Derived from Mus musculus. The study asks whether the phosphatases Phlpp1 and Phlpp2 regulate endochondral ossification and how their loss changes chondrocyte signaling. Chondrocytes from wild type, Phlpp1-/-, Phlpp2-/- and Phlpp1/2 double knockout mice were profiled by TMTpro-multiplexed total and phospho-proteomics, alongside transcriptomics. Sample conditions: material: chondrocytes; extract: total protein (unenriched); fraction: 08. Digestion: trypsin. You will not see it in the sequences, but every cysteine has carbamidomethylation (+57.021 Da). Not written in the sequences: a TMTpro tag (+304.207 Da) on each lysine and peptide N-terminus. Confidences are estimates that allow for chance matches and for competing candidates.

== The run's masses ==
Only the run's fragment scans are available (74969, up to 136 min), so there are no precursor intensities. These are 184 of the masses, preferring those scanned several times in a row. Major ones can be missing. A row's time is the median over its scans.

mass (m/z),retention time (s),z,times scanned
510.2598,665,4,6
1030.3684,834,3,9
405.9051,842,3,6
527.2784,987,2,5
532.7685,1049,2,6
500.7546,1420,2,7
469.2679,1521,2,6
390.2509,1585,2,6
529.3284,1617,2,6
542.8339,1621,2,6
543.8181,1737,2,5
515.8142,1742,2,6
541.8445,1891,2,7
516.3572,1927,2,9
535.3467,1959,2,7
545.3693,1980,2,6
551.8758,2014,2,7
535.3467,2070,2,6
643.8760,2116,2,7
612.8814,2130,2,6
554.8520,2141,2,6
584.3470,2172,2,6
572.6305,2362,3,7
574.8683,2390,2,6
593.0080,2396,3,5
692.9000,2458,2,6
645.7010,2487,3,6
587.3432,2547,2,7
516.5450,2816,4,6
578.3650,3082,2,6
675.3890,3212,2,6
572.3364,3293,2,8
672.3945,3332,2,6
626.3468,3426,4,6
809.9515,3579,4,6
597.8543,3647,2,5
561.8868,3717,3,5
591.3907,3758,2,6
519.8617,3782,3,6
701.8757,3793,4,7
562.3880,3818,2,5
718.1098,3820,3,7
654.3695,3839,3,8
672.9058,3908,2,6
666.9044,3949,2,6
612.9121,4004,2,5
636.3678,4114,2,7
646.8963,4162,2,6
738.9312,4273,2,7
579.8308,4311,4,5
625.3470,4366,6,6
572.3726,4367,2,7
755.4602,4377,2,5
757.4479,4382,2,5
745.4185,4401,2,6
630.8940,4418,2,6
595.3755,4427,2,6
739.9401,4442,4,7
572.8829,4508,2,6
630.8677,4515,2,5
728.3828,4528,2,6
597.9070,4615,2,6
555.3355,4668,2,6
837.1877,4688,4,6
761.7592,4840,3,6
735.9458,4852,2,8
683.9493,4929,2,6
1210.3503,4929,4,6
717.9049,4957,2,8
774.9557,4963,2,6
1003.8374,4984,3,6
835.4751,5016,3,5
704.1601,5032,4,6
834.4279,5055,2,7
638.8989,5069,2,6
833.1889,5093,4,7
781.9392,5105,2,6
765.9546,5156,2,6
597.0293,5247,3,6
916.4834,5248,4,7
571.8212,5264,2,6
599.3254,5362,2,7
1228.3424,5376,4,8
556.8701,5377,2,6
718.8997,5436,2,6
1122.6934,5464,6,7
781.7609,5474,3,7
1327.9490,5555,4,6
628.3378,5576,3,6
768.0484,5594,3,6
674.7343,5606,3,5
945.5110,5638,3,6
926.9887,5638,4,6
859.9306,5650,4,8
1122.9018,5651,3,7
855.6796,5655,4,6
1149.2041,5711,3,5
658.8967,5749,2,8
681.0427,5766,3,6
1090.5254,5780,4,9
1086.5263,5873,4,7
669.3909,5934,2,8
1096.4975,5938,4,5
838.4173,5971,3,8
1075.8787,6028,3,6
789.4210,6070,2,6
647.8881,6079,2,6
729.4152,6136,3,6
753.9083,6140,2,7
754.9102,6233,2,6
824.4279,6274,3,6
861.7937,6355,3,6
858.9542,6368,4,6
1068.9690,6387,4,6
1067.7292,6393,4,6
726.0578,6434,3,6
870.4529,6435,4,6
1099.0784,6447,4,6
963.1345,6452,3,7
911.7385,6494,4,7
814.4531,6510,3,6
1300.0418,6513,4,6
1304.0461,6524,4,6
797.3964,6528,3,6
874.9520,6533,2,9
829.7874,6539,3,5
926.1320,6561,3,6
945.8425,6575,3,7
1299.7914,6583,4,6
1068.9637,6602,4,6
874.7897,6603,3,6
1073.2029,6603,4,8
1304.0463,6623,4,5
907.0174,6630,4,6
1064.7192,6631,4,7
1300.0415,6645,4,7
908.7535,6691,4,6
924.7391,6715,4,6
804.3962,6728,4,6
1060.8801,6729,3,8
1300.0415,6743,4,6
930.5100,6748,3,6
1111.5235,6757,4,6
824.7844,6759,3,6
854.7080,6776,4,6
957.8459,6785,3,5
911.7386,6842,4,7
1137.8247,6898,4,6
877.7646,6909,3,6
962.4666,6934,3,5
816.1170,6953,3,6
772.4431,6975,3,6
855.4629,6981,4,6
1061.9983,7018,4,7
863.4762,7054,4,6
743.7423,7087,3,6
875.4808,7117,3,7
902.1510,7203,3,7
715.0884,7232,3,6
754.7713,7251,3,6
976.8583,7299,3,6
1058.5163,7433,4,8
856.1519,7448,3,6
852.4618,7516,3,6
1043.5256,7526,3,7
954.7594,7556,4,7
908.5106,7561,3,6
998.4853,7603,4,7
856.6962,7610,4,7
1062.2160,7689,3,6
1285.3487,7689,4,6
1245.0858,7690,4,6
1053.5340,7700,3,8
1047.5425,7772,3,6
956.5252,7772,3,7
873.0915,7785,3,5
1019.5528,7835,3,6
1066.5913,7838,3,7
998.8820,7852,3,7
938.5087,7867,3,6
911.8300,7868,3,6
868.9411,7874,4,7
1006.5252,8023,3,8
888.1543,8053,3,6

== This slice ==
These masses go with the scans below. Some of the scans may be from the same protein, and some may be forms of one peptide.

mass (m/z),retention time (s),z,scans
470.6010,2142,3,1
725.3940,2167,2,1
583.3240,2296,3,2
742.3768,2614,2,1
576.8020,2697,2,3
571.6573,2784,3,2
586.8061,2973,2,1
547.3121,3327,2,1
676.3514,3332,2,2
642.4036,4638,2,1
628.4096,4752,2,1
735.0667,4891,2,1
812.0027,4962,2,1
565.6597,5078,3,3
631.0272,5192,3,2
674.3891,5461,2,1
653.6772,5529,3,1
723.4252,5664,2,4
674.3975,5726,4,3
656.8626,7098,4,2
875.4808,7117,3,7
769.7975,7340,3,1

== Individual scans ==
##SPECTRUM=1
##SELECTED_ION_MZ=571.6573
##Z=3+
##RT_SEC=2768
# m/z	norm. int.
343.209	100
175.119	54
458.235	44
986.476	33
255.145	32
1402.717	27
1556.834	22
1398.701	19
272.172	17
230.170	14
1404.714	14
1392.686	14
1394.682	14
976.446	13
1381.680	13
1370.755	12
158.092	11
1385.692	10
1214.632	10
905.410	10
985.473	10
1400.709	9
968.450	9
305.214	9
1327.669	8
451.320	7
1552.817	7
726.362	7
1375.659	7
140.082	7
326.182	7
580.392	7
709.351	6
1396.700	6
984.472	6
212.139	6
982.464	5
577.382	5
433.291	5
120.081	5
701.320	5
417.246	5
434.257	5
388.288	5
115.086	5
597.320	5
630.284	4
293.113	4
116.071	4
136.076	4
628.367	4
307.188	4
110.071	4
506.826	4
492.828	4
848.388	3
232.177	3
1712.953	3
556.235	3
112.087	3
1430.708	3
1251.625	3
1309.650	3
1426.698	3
Assigned peaks: [(343.209, "y3"), (175.119, "y1"), (458.235, "y4"), (255.145, "y2-NH3"), (272.172, "y2"), (976.446, "y10"), (1370.755, "b8"), (158.092, "y1-NH3"), (905.410, "y9"), (305.214, "whole tag"), (326.182, "y3-NH3"), (433.291, "b3(2+)"), (120.081, "imm(F)"), (701.320, "y7"), (630.284, "y6"), (628.367, "b7(2+)"), (506.826, "b4(2+)"), (848.388, "y8"), (1712.953, "parent"), (556.235, "y5-NH3"), (112.087, "imm(R-NH3)")]
Proposed peptide: KAGFAGDDAPR
Reliability: 99%
Protein: Actin, cytoplasmic 1 (Actb, P60710) (or a close relative)

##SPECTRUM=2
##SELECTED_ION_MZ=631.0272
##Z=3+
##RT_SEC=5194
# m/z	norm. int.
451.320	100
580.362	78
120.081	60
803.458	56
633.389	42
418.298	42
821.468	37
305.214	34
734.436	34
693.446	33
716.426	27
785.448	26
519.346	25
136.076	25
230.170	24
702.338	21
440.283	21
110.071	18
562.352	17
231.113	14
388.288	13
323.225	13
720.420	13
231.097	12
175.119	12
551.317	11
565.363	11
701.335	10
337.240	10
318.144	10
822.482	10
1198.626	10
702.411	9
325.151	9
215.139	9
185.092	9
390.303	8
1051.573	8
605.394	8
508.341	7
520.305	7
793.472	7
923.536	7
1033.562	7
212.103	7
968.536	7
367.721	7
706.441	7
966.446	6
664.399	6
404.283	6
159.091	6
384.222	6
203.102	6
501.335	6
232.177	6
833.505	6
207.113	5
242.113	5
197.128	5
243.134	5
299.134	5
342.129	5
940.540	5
Assigned peaks: [(451.320, "y1"), (580.362, "y2"), (120.081, "imm(F)"), (803.458, "b5-H2O"), (633.389, "b3"), (418.298, "b1"), (821.468, "b5"), (305.214, "whole tag"), (734.436, "b4"), (693.446, "y3"), (716.426, "b4-H2O"), (519.346, "b2"), (562.352, "y2-H2O"), (231.097, "int TE"), (822.482, "y4"), (1198.626, "b8"), (215.139, "int EI-CO"), (390.303, "a1"), (1051.573, "b7-H2O"), (605.394, "a3"), (793.472, "a5"), (923.536, "y5"), (968.536, "b6"), (706.441, "a4"), (203.102, "int TE-CO"), (501.335, "b2-H2O"), (243.134, "int EI"), (940.540, "a6")]
Proposed peptide: LTNTSFTEIEK
Reliability: 99%
Protein: ADP-ribosylation factor GTPase-activating protein 3 (Arfgap3, Q9D8S3)

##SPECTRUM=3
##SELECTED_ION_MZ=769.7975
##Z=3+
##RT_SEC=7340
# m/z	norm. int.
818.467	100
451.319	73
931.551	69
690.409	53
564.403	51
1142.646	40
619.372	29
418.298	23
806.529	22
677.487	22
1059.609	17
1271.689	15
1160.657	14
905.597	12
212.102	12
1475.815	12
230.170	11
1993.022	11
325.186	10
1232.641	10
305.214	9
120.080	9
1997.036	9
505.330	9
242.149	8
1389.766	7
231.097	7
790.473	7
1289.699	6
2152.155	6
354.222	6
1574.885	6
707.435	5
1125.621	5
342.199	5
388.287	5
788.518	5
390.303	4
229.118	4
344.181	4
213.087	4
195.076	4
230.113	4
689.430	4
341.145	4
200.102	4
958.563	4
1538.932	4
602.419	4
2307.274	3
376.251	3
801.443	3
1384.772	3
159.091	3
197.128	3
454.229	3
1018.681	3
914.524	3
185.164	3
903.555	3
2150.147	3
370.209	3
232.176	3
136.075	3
Assigned peaks: [(818.467, "b5"), (451.319, "y1"), (931.551, "b6"), (690.409, "b4"), (564.403, "y2"), (1142.646, "b8-H2O"), (619.372, "b3"), (418.298, "b1"), (806.529, "y4"), (677.487, "y3"), (1059.609, "b7"), (1271.689, "b9-H2O"), (1160.657, "b8"), (905.597, "y5"), (212.102, "int QT-H2O"), (305.214, "whole tag"), (505.330, "b2"), (242.149, "int QL"), (231.097, "int TE"), (790.473, "a5"), (1289.699, "b9"), (342.199, "int ELV"), (788.518, "y4-H2O"), (390.303, "a1"), (229.118, "int VE"), (344.181, "int TEL"), (213.087, "int TE-H2O"), (230.113, "int QT"), (200.102, "int AQ"), (801.443, "b5-NH3"), (1384.772, "b10-H2O"), (1018.681, "y6"), (914.524, "b6-NH3"), (903.555, "a6"), (370.209, "int QLQ")]
Proposed peptide: ISNAQLQTELVEILK
Reliability: 99%
Protein: Cullin-5 (Cul5, Q9D5V5)

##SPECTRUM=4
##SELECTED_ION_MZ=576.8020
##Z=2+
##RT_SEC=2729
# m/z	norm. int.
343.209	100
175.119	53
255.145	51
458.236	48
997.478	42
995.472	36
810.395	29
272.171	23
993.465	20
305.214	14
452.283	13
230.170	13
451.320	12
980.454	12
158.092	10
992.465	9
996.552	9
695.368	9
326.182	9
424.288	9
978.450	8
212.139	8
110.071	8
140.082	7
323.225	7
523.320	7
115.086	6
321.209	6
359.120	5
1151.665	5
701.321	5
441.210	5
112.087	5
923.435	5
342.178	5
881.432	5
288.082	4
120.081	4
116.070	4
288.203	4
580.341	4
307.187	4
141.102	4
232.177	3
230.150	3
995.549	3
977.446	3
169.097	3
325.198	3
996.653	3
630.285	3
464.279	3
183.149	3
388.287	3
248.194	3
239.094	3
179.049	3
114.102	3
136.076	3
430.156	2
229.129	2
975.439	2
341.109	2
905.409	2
Relative to scan 1, the neutral mass is about 560.36 Da lighter. The peaks in common include scan 1's y1, y2, y3, y4, y6 and y7. Shifted by that mass: that scan's b8 to 810.395 (b5 here).
Assigned peaks: [(343.209, "y3"), (175.119, "y1"), (255.145, "y2-NH3"), (458.236, "y4"), (810.395, "b5"), (272.171, "y2"), (305.214, "whole tag"), (452.283, "b1"), (158.092, "y1-NH3"), (695.368, "b4"), (326.182, "y3-NH3"), (424.288, "a1"), (523.320, "b2"), (359.120, "int AGDD"), (701.321, "y7"), (441.210, "y4-NH3"), (112.087, "imm(R-NH3)"), (881.432, "b6"), (288.082, "int GDD"), (120.081, "imm(F)"), (580.341, "b3"), (141.102, "int AP-CO"), (169.097, "int AP"), (325.198, "y3-H2O"), (630.285, "y6")]
Proposed peptide: FAGDDAPR
Reliability: 99%
Protein: Actin, cytoplasmic 1 (Actb, P60710) (or a close relative)

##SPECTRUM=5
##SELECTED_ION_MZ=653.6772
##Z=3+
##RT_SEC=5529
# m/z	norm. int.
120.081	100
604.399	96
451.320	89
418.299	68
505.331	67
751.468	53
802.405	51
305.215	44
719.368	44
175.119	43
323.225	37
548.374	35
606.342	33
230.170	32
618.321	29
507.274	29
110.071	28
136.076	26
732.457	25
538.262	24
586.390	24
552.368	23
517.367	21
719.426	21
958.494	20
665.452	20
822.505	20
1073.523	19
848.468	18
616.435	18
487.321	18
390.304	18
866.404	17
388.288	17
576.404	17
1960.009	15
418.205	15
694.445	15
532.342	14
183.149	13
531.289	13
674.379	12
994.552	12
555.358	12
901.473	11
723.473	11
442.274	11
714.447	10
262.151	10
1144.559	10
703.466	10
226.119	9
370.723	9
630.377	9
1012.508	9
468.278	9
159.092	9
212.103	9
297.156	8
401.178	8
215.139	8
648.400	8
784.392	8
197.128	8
Assigned peaks: [(120.081, "imm(F)"), (604.399, "b3"), (418.299, "b1"), (505.331, "b2"), (751.468, "b4"), (802.405, "y7-CH4SO"), (305.215, "whole tag"), (719.368, "y6"), (175.119, "y1"), (618.321, "y5"), (586.390, "b3-H2O"), (958.494, "y9-CH4SO"), (822.505, "b5"), (1073.523, "y10-CH4SO"), (487.321, "b2-H2O"), (390.304, "a1"), (866.404, "y7"), (576.404, "a3"), (418.205, "y3"), (531.289, "y4"), (994.552, "b7"), (901.473, "y8-CH4SO"), (723.473, "a4"), (1144.559, "y11-CH4SO"), (401.178, "y3-NH3")]
Proposed peptide: LSVFAN[Deamidated]GVM[Oxidation]TSIQDR
Reliability: 95%
Protein: ADP-ribosylation factor GTPase-activating protein 3 (Arfgap3, Q9D8S3)

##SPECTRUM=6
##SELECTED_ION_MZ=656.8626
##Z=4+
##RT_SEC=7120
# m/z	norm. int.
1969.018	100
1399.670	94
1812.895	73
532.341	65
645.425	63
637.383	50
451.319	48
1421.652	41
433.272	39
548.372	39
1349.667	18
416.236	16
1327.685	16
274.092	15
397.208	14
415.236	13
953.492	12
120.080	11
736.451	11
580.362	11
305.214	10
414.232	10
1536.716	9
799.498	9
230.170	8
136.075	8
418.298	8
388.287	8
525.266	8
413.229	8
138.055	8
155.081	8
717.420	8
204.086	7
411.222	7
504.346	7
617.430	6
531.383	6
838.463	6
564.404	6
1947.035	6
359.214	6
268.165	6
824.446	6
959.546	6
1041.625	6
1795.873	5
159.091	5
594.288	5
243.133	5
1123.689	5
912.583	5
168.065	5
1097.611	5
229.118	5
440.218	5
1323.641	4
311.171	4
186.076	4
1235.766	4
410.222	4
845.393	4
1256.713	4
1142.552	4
Assigned peaks: [(532.341, "b2"), (645.425, "b3"), (637.383, "y3"), (451.319, "y1"), (433.272, "b1"), (397.208, "int PGLE"), (736.451, "y4"), (580.362, "y2"), (305.214, "whole tag"), (799.498, "b5"), (525.266, "int PGLEQ"), (504.346, "a2"), (617.430, "a3"), (268.165, "int IPG"), (1041.625, "b7"), (912.583, "b6"), (1256.713, "b9"), (1142.552, "y7")]
Proposed peptide: QVIPGLEQSLLDMCVGEK
Reliability: 99%
Protein: Peptidyl-prolyl cis-trans isomerase FKBP11 (Fkbp11, Q9D1M7)

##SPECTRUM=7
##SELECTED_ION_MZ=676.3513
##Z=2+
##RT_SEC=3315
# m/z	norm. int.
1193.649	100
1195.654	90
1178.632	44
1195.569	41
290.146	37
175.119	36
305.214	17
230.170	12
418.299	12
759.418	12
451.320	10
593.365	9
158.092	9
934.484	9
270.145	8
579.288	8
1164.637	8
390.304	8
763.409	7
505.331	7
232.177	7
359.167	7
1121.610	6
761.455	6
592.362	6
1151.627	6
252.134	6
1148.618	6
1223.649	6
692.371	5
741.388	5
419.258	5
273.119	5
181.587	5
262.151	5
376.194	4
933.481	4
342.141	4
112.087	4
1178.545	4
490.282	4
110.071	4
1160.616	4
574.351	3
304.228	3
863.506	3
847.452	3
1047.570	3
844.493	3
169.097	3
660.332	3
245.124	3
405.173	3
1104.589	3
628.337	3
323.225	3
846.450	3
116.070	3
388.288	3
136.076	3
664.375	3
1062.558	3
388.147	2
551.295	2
Assigned peaks: [(290.146, "y2"), (175.119, "y1"), (305.214, "whole tag"), (158.092, "y1-NH3"), (579.288, "b2"), (763.409, "b4"), (692.371, "b3"), (419.258, "b1"), (273.119, "y2-NH3"), (112.087, "imm(R-NH3)"), (660.332, "y6"), (405.173, "y3"), (664.375, "a3"), (1062.558, "b7"), (388.147, "y3-NH3"), (551.295, "a2")]
Proposed peptide: NCLALADDR
Reliability: 99%
Protein: Core histone macro-H2A.1 (Macroh2a1, Q9QZQ8)

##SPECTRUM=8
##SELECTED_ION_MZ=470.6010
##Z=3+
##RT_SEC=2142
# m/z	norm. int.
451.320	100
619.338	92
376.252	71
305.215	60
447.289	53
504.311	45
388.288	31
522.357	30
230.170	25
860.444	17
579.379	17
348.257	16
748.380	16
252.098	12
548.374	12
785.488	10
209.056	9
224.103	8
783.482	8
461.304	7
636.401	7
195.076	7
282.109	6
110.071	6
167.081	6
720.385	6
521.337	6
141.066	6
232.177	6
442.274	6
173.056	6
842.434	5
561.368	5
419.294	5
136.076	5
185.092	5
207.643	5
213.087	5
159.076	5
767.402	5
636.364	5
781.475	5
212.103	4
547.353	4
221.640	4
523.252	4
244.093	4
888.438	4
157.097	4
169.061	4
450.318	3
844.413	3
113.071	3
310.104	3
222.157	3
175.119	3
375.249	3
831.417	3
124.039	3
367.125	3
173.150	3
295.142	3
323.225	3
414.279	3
Assigned peaks: [(451.320, "y1"), (619.338, "b4"), (376.252, "b1"), (305.215, "whole tag"), (447.289, "b2"), (504.311, "b3"), (522.357, "y2"), (860.444, "a7"), (579.379, "y3"), (348.257, "a1"), (748.380, "b5"), (195.076, "int ET[Dehydrated]-H2O"), (720.385, "a5"), (141.066, "int T[Dehydrated]G"), (173.056, "int GD"), (561.368, "y3-H2O"), (419.294, "a2"), (185.092, "int ET[Dehydrated]-CO"), (213.087, "int ET[Dehydrated]"), (212.103, "int T[Dehydrated]GA"), (244.093, "int AGD"), (888.438, "b7"), (113.071, "int T[Dehydrated]G-CO"), (831.417, "b6")]
Proposed peptide: AAGDET[Dehydrated]GAK
Reliability: 90%
Protein: Small ribosomal subunit protein eS1 (Rps3a, P97351)

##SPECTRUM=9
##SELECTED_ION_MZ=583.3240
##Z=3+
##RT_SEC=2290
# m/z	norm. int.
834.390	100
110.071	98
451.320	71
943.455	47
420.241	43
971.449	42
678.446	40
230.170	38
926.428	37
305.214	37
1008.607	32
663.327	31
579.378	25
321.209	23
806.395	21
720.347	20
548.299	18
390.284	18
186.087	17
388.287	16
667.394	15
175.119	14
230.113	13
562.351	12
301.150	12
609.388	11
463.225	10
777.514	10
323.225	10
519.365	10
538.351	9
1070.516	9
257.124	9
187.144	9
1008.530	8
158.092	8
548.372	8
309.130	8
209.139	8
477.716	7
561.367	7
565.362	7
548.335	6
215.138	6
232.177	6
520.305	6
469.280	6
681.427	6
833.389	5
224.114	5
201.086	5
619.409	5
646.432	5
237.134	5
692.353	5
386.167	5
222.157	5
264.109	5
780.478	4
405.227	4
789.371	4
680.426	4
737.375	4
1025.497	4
Assigned peaks: [(834.390, "b5"), (110.071, "imm(H)"), (451.320, "y1"), (943.455, "a6"), (420.241, "b1"), (971.449, "b6"), (678.446, "y3"), (305.214, "whole tag"), (663.327, "b3"), (579.378, "y2"), (806.395, "a5"), (720.347, "b4"), (548.299, "b2"), (562.351, "y2-NH3"), (777.514, "y4"), (1070.516, "b7"), (309.130, "int GNH"), (209.139, "int HV-CO"), (477.716, "b6-NH3(2+)"), (561.367, "y2-H2O"), (520.305, "a2"), (237.134, "int HV"), (692.353, "a4")]
Proposed peptide: DQN[Deamidated]GNHVVQK
Reliability: 99%
Protein: Pumilio homolog 1 (Pum1, Q80U78) (or a close relative)

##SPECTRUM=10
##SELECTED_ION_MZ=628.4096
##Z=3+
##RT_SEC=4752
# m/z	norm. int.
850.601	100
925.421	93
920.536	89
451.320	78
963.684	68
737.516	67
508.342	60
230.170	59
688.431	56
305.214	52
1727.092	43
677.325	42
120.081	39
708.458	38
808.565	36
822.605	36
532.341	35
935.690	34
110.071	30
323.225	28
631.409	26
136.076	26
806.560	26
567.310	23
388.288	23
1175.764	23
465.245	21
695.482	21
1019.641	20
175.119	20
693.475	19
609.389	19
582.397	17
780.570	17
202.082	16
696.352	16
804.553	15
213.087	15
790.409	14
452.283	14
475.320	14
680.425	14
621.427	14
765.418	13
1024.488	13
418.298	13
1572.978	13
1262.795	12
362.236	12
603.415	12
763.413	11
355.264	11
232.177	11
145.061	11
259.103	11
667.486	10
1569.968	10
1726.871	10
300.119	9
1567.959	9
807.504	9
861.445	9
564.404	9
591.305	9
Assigned peaks: [(850.601, "b2"), (920.536, "y6"), (451.320, "y1"), (963.684, "b3"), (737.516, "b1"), (508.342, "y2"), (305.214, "whole tag"), (708.458, "y4"), (822.605, "a2"), (935.690, "a3"), (1175.764, "b5"), (621.427, "y3"), (1262.795, "b6"), (603.415, "y3-H2O"), (300.119, "int PDS")]
Proposed peptide: KLIPDSIGK
Reliability: 99%
Protein: Small ribosomal subunit protein eS1 (Rps3a, P97351)

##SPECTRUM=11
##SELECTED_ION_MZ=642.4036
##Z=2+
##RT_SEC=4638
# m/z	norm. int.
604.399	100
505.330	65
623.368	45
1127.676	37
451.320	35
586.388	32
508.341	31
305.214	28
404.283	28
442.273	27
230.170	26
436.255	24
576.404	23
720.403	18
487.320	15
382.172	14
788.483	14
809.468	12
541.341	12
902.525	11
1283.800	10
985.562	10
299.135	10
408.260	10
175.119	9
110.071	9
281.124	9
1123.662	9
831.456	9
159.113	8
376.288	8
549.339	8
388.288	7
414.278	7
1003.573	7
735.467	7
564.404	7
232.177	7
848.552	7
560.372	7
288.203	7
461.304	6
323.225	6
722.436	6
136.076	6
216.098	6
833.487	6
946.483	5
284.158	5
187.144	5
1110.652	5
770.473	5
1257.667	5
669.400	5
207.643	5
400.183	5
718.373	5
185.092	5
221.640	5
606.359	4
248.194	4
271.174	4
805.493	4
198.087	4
Assigned peaks: [(604.399, "y3-NH3"), (451.320, "y1"), (508.341, "y2"), (305.214, "whole tag"), (436.255, "b1"), (1283.800, "parent"), (408.260, "a1"), (549.339, "b2"), (735.467, "y5"), (848.552, "y6"), (833.487, "b6"), (606.359, "b3"), (805.493, "a6")]
Proposed peptide: MLGGLGK
Reliability: 95%
Protein: Protein FAM25A (Fam25a, Q8CF02)
Further peaks fit a co-eluting peptide: HVQPTLDLTEAELR (3+, m/z 642.69): y1 175.119, y2 288.203, b2 541.341, b3 669.400, y6 718.373, y7 831.456, y8 946.483, y11 1257.667

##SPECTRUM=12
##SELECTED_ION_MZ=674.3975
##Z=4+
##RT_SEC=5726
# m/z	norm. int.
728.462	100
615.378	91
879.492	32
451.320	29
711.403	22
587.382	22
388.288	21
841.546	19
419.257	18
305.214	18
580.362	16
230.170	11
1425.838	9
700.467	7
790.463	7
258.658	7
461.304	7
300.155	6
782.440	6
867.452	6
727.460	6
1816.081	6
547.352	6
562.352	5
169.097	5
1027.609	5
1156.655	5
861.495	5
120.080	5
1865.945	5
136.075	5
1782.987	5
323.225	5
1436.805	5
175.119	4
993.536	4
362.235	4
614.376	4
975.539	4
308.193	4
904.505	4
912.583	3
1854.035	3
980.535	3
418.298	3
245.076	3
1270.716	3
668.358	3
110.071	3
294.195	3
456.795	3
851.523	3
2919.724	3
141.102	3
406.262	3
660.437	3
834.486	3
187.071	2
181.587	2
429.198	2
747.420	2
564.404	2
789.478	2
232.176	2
Assigned peaks: [(728.462, "b5"), (615.378, "b4"), (879.492, "y5"), (451.320, "y1"), (711.403, "y3"), (587.382, "a4"), (841.546, "b6"), (419.257, "b2"), (305.214, "whole tag"), (580.362, "y2"), (1425.838, "y7"), (700.467, "a5"), (790.463, "int DEIK"), (300.155, "int LAD"), (782.440, "y4"), (1816.081, "b12"), (547.352, "int KN"), (562.352, "y2-H2O"), (169.097, "int PA"), (1027.609, "b8"), (1156.655, "b9"), (1782.987, "y10"), (993.536, "y6"), (362.235, "b1"), (912.583, "b7"), (1854.035, "y11"), (245.076, "int DE"), (851.523, "b11(2+)"), (141.102, "int PA-CO"), (660.437, "int IKN"), (834.486, "y9(2+)"), (187.071, "int AD"), (429.198, "int LADE"), (789.478, "int EIKN")]
Proposed peptide: GGPVILADEIKNPAMEK
Reliability: 99%
Protein: Arfaptin-1 (Arfip1, G5E8V9)

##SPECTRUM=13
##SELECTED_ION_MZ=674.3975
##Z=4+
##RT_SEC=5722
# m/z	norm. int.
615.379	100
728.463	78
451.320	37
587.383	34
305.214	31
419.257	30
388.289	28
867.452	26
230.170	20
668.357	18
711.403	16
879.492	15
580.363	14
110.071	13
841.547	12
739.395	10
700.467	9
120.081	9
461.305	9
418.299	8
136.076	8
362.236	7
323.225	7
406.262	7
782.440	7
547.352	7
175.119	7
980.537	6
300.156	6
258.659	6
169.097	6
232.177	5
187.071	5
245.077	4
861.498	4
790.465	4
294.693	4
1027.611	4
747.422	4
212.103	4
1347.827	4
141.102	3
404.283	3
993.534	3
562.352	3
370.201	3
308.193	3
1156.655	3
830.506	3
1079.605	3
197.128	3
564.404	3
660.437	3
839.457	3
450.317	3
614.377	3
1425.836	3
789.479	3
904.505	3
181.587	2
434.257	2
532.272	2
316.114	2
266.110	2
Same precursor as scan 12 and at about the same time. Shared peaks include that scan's b9, y1, y2, y3, y4, y5, y6 and y7.
Assigned peaks: [(615.379, "b4"), (728.463, "b5"), (451.320, "y1"), (587.383, "a4"), (305.214, "whole tag"), (419.257, "b2"), (711.403, "y3"), (879.492, "y5"), (580.363, "y2"), (841.547, "b6"), (700.467, "a5"), (362.236, "b1"), (782.440, "y4"), (547.352, "int KN"), (300.156, "int LAD"), (169.097, "int PA"), (187.071, "int AD"), (245.077, "int DE"), (790.465, "int DEIK"), (1027.611, "b8"), (212.103, "int NP"), (141.102, "int PA-CO"), (993.534, "y6"), (562.352, "y2-H2O"), (1156.655, "b9"), (197.128, "int PV"), (660.437, "int IKN"), (1425.836, "y7"), (789.479, "int EIKN"), (316.114, "int ADE")]
Proposed peptide: GGPVILADEIKNPAMEK
Reliability: 99%
Protein: Arfaptin-1 (Arfip1, G5E8V9)

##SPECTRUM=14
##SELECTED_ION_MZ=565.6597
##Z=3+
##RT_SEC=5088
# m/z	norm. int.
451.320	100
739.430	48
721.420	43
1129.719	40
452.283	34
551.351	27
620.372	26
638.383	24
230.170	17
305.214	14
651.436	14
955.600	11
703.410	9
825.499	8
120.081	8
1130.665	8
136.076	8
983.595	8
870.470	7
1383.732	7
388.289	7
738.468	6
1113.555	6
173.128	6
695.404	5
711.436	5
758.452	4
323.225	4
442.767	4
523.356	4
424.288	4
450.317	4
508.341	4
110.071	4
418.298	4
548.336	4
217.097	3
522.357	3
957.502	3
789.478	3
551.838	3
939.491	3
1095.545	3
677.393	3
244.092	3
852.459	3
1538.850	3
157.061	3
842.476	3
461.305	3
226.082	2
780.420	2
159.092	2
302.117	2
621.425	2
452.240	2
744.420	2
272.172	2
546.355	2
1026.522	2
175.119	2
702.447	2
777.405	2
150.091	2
Assigned peaks: [(451.320, "y1"), (739.430, "b4"), (721.420, "b4-H2O"), (452.283, "b1"), (551.351, "b2"), (620.372, "b3-H2O"), (638.383, "b3"), (305.214, "whole tag"), (651.436, "y3"), (825.499, "y5"), (120.081, "imm(F)"), (870.470, "b5"), (738.468, "y4"), (1113.555, "b8-H2O"), (711.436, "a4"), (523.356, "a2"), (424.288, "a1"), (957.502, "b6"), (939.491, "b6-H2O"), (852.459, "b5-H2O"), (842.476, "a5"), (1026.522, "b7-H2O")]
Proposed peptide: FVSTMSSSIK
Reliability: 99%
Protein: Core histone macro-H2A.1 (Macroh2a1, Q9QZQ8)

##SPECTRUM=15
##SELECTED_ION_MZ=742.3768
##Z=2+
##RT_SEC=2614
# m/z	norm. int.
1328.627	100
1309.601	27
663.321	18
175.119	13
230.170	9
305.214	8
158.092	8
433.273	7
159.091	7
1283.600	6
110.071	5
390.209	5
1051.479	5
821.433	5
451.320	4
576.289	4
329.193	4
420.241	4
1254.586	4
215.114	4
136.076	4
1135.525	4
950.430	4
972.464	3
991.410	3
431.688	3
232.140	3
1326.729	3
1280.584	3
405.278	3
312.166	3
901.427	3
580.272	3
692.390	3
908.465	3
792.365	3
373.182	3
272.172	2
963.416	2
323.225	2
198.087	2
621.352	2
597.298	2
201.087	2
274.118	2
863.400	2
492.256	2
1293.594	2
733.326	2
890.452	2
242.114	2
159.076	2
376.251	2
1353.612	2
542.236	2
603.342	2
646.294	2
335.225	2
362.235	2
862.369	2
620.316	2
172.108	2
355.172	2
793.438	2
Assigned peaks: [(663.321, "y6"), (175.119, "y1"), (305.214, "whole tag"), (158.092, "y1-NH3"), (433.273, "b1"), (159.091, "imm(W)"), (390.209, "y4"), (1051.479, "y10"), (821.433, "b5"), (576.289, "y5"), (215.114, "y2-NH3"), (950.430, "y9"), (232.140, "y2"), (405.278, "a1"), (692.390, "b4"), (908.465, "b6"), (792.365, "y7"), (373.182, "y4-NH3"), (621.352, "b3"), (863.400, "y8"), (890.452, "b6-H2O"), (603.342, "b3-H2O"), (646.294, "y6-NH3"), (793.438, "a5")]
Proposed peptide: QTSAESWGTGR
Reliability: 99%
Protein: Large ribosomal subunit protein uL4 (Rpl4, Q9D8E6)

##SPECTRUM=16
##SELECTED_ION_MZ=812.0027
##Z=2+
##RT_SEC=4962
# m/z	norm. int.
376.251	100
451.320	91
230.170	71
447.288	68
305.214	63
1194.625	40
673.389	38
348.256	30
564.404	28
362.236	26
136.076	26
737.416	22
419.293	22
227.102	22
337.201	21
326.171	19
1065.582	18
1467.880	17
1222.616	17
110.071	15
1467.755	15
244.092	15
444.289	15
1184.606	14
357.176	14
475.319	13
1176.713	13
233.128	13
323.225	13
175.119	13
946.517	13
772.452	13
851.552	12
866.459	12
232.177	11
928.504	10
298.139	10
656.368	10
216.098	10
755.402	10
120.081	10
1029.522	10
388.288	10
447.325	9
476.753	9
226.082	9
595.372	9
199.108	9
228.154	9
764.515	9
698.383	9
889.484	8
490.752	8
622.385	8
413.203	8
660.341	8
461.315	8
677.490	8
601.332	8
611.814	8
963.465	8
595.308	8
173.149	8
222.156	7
Assigned peaks: [(376.251, "b1"), (451.320, "y1"), (447.288, "b2"), (305.214, "whole tag"), (673.389, "b4"), (348.256, "a1"), (564.404, "y2"), (419.293, "a2"), (326.171, "int PEV"), (1176.713, "y8"), (946.517, "b7"), (772.452, "b5"), (851.552, "y5"), (928.504, "b7-H2O"), (298.139, "int APE"), (764.515, "y4"), (413.203, "int PEVS"), (677.490, "y3")]
Proposed peptide: AAPEVSSIIK
Reliability: 99%
Protein: ADP-ribosylation factor GTPase-activating protein 3 (Arfgap3, Q9D8S3)

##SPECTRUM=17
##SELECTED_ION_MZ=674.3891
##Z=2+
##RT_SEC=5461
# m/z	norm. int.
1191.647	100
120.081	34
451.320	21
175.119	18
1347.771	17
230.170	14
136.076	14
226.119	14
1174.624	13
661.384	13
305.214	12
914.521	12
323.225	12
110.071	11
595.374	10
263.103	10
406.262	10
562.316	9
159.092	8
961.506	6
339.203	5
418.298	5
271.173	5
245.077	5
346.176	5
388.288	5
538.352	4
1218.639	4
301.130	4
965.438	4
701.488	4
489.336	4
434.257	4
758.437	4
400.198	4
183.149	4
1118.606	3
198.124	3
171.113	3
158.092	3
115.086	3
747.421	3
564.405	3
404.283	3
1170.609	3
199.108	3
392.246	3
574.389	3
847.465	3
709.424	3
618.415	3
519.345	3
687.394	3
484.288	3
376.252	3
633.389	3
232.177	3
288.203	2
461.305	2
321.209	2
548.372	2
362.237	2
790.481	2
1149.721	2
Assigned peaks: [(175.119, "y1"), (1347.771, "parent"), (661.384, "b4"), (305.214, "whole tag"), (914.521, "y8"), (406.262, "a1"), (562.316, "b3"), (159.092, "imm(W)"), (961.506, "b6"), (434.257, "b1"), (158.092, "y1-NH3"), (847.465, "b5"), (687.394, "y5"), (484.288, "y4-NH3"), (633.389, "a4"), (288.203, "y2")]
Proposed peptide: EGAVWNVLR
Reliability: 99%
Protein: Necdin (Ndn, P25233)

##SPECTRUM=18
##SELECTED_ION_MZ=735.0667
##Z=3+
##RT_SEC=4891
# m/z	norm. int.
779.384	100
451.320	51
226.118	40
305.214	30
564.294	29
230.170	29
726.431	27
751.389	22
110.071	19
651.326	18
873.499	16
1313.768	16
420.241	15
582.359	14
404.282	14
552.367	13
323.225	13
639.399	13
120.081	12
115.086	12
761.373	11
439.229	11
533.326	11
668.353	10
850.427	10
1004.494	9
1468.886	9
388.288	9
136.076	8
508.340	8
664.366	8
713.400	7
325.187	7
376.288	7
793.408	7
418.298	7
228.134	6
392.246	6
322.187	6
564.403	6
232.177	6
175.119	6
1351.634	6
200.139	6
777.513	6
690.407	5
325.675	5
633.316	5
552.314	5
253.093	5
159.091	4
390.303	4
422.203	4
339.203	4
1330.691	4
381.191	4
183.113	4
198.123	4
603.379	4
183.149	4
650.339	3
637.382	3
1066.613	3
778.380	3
Assigned peaks: [(779.384, "b5"), (451.320, "y1"), (226.118, "int QP"), (305.214, "whole tag"), (564.294, "b3"), (726.431, "y4"), (751.389, "a5"), (651.326, "b4"), (873.499, "y5"), (552.367, "y2"), (639.399, "y3"), (120.081, "imm(F)"), (761.373, "b5-H2O"), (439.229, "int PQVN"), (1004.494, "b7"), (325.187, "int PQV"), (228.134, "int QV"), (392.246, "b1"), (200.139, "int QV-CO"), (633.316, "b4-H2O"), (552.314, "int PQVNL"), (1330.691, "b10"), (198.123, "int QP-CO")]
Proposed peptide: SGDSQPQVNLFSSTK
Reliability: 99%
Protein: Nuclear factor of activated T-cells 5 (Nfat5, Q9WV30)
Further peaks fit a co-eluting peptide: DIMEGVTADDHMMK (3+, m/z 734.37): b2 533.326, y2 582.359, b3 664.366, y3 713.400, b4 793.408, b5 850.427, b10 1351.634

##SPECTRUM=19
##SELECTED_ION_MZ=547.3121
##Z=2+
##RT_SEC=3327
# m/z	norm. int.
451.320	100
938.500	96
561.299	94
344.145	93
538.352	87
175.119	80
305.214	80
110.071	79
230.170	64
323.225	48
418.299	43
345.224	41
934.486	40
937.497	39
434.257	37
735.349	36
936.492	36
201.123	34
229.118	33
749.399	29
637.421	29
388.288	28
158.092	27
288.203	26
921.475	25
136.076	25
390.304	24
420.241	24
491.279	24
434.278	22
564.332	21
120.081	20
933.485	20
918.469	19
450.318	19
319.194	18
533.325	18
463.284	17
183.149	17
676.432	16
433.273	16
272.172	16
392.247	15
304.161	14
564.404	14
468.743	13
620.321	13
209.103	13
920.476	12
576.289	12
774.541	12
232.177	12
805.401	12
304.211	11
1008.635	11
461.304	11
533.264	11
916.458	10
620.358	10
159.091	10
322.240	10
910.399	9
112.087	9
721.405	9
Assigned peaks: [(561.299, "y5"), (175.119, "y1"), (305.214, "whole tag"), (418.299, "b1"), (345.224, "y3"), (749.399, "b4"), (158.092, "y1-NH3"), (390.304, "a1"), (533.325, "b2"), (620.358, "b3"), (112.087, "imm(R-NH3)"), (721.405, "a4")]
Proposed peptide: LDSELGR
Reliability: 95%
Protein: Gamma-tubulin complex component 2 (Tubgcp2, Q921G8)

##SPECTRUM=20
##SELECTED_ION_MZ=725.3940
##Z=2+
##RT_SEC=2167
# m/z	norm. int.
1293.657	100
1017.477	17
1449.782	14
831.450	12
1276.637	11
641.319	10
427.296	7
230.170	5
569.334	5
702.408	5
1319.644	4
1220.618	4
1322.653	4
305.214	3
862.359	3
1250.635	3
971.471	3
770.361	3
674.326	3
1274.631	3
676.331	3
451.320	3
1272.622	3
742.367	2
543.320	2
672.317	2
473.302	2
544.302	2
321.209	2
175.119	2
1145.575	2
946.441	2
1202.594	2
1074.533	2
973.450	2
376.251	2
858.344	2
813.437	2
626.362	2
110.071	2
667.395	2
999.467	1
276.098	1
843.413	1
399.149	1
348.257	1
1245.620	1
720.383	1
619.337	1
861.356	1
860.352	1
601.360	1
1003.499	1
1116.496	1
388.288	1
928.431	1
Assigned peaks: [(1449.782, "parent"), (831.450, "y5"), (305.214, "whole tag"), (971.471, "a8"), (770.361, "b5"), (451.320, "y1"), (742.367, "a5"), (1074.533, "y8"), (376.251, "b1"), (813.437, "y5-H2O"), (999.467, "b8"), (348.257, "a1"), (619.337, "b4"), (1003.499, "y7"), (928.431, "b7")]
Proposed peptide: AAGDETGAK plus a sodium ion in place of a proton (+21.982 Da), site not determined
Reliability: 40%
Protein: Small ribosomal subunit protein eS1 (Rps3a, P97351), if the peptide is right

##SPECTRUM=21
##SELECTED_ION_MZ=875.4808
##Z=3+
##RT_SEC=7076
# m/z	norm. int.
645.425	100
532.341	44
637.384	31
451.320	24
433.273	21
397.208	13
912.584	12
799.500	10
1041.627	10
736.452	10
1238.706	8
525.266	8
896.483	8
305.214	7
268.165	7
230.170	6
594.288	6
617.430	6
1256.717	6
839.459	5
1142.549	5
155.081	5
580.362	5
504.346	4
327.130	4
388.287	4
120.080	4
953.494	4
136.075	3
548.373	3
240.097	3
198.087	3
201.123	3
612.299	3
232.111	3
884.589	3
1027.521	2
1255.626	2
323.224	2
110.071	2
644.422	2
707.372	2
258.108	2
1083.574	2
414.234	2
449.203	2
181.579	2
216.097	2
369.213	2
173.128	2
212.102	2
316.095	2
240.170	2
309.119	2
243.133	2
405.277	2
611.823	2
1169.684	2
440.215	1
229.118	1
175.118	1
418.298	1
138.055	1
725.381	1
The same neutral mass as scan 6, in a different charge state. The peaks in common include that scan's b6, b7, b9, y1, y2, y3, y4 and y7.
Assigned peaks: [(645.425, "b3"), (532.341, "b2"), (637.384, "y3"), (451.320, "y1"), (433.273, "b1"), (397.208, "int PGLE"), (912.584, "b6"), (799.500, "b5"), (1041.627, "b7"), (736.452, "y4"), (1238.706, "b9-H2O"), (525.266, "int PGLEQ"), (896.483, "y5"), (305.214, "whole tag"), (268.165, "int IPG"), (617.430, "a3"), (1256.717, "b9"), (1142.549, "y7"), (155.081, "int PG"), (580.362, "y2"), (504.346, "a2"), (240.097, "int EQ-H2O"), (198.087, "int QS-H2O"), (201.123, "int SL"), (612.299, "int PGLEQS"), (884.589, "a6"), (1027.521, "y6"), (1255.626, "y8"), (258.108, "int EQ"), (216.097, "int QS"), (173.128, "int SL-CO"), (243.133, "int LE"), (405.277, "a1"), (1169.684, "b8"), (229.118, "int LD")]
Proposed peptide: QVIPGLEQSLLDMCVGEK
Reliability: 99%
Protein: Peptidyl-prolyl cis-trans isomerase FKBP11 (Fkbp11, Q9D1M7)

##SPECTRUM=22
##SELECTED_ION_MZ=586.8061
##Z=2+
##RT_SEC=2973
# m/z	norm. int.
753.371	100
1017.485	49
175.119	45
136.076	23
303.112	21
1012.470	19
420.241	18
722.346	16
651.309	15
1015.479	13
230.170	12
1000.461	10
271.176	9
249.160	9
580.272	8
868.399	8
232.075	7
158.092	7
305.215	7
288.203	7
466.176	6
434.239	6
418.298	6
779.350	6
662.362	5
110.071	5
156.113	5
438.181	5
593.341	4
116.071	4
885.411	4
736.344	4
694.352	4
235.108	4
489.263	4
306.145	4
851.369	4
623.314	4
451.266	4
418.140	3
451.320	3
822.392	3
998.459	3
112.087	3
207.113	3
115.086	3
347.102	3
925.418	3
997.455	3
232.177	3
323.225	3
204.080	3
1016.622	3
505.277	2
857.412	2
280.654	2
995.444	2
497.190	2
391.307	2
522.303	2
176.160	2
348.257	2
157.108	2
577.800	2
Assigned peaks: [(753.371, "y6"), (175.119, "y1"), (420.241, "b1"), (651.309, "b3"), (271.176, "y2-NH3"), (580.272, "b2"), (232.075, "int CA"), (158.092, "y1-NH3"), (305.215, "whole tag"), (288.203, "y2"), (466.176, "int CASF"), (593.341, "y5"), (885.411, "b5"), (736.344, "y6-NH3"), (235.108, "int SF"), (306.145, "int ASF"), (623.314, "a3"), (112.087, "imm(R-NH3)"), (207.113, "int SF-CO"), (204.080, "int CA-CO"), (505.277, "y4-NH3"), (857.412, "a5"), (522.303, "y4"), (157.108, "y1-H2O"), (577.800, "parent-H2O(2+)")]
Proposed peptide: DCASFIR
Reliability: 99%
Protein: Beta-1,3-galactosyl-O-glycosyl-glycoprotein beta-1,6-N-acetylglucosaminyltransferase (Gcnt1, Q09324)

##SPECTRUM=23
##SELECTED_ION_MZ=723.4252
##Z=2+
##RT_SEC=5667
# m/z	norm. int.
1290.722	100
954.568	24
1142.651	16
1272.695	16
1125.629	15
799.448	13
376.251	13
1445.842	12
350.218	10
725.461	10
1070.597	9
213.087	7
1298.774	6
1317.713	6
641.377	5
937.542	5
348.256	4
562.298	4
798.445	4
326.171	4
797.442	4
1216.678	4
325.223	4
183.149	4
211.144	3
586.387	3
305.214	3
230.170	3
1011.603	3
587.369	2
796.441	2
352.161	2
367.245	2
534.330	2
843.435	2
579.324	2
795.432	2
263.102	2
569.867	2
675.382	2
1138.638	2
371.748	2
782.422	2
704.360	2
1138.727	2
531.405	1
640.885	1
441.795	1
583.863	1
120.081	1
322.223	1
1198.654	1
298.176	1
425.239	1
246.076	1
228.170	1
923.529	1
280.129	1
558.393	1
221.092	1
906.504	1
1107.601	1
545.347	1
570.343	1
Assigned peaks: [(954.568, "b6"), (376.251, "b1"), (1445.842, "parent"), (725.461, "b4-NH3"), (1070.597, "y9"), (937.542, "b6-NH3"), (348.256, "a1"), (326.171, "int PDI"), (586.387, "b3"), (305.214, "whole tag"), (367.245, "int PIR"), (534.330, "b7(2+)"), (843.435, "y7-NH3"), (579.324, "int PIRPD"), (263.102, "y2-NH3"), (704.360, "y6"), (640.885, "b9(2+)"), (583.863, "b8(2+)"), (120.081, "imm(F)"), (425.239, "int PDIV"), (280.129, "y2"), (558.393, "a3")]
Proposed peptide: APIRPDIVNF
Reliability: 99%
Protein: Large ribosomal subunit protein uL4 (Rpl4, Q9D8E6)

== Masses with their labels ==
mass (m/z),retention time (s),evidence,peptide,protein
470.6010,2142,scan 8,AAGDET[Dehydrated]GAK,Rps3a
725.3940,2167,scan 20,AAGDETGAK with a sodium ion in place of a proton (+21.982 Da); the site is not settled (only a guess),"Rps3a, if the peptide is right"
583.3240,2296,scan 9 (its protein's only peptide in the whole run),DQN[Deamidated]GNHVVQK,Pum1 (or a close relative) (rests on one peptide)
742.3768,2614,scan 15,QTSAESWGTGR,Rpl4
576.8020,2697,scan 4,FAGDDAPR,Actb (or a close relative)
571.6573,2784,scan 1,KAGFAGDDAPR,Actb (or a close relative)
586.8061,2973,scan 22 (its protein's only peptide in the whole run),DCASFIR,Gcnt1 (rests on one peptide)
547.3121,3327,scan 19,LDSELGR,Tubgcp2
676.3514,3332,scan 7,NCLALADDR,Macroh2a1
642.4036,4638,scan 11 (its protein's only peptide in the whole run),MLGGLGK,Fam25a (rests on one peptide)
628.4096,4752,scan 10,KLIPDSIGK,Rps3a
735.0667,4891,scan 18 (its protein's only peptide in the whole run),SGDSQPQVNLFSSTK,Nfat5 (rests on one peptide)
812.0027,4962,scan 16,AAPEVSSIIK,Arfgap3
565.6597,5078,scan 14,FVSTMSSSIK,Macroh2a1
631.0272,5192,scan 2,LTNTSFTEIEK,Arfgap3
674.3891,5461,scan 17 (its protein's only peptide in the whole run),EGAVWNVLR,Ndn (rests on one peptide)
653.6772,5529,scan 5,LSVFAN[Deamidated]GVM[Oxidation]TSIQDR,Arfgap3
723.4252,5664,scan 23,APIRPDIVNF,Rpl4
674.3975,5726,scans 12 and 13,GGPVILADEIKNPAMEK,Arfip1
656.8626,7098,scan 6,QVIPGLEQSLLDMCVGEK,Fkbp11
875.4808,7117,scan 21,QVIPGLEQSLLDMCVGEK,Fkbp11
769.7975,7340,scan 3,ISNAQLQTELVEILK,Cul5

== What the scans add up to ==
- Scans 1 and 4: 2 peptides of Actin, cytoplasmic 1 (Actb, P60710). These scans cover residues 18-28 of its 375 residues. Each could also come from a close relative.
- Scans 2, 5 and 16: 3 peptides of ADP-ribosylation factor GTPase-activating protein 3 (Arfgap3, Q9D8S3). These scans cover residues 206-215, 237-247 and 506-520 of its 523 residues.
- Scans 7 and 14: 2 peptides of Core histone macro-H2A.1 (Macroh2a1, Q9QZQ8). These scans cover residues 293-301 and 335-344 of its 369 residues.
- Scans 8 and 10: 2 peptides of Small ribosomal subunit protein eS1 (Rps3a, P97351). These scans cover residues 187-195 and 241-249 of its 264 residues. Scan 20 may belong here too.
- Scans 15 and 23: 2 peptides of Large ribosomal subunit protein uL4 (Rpl4, Q9D8E6). These scans cover residues 30-39 and 61-71 of its 419 residues.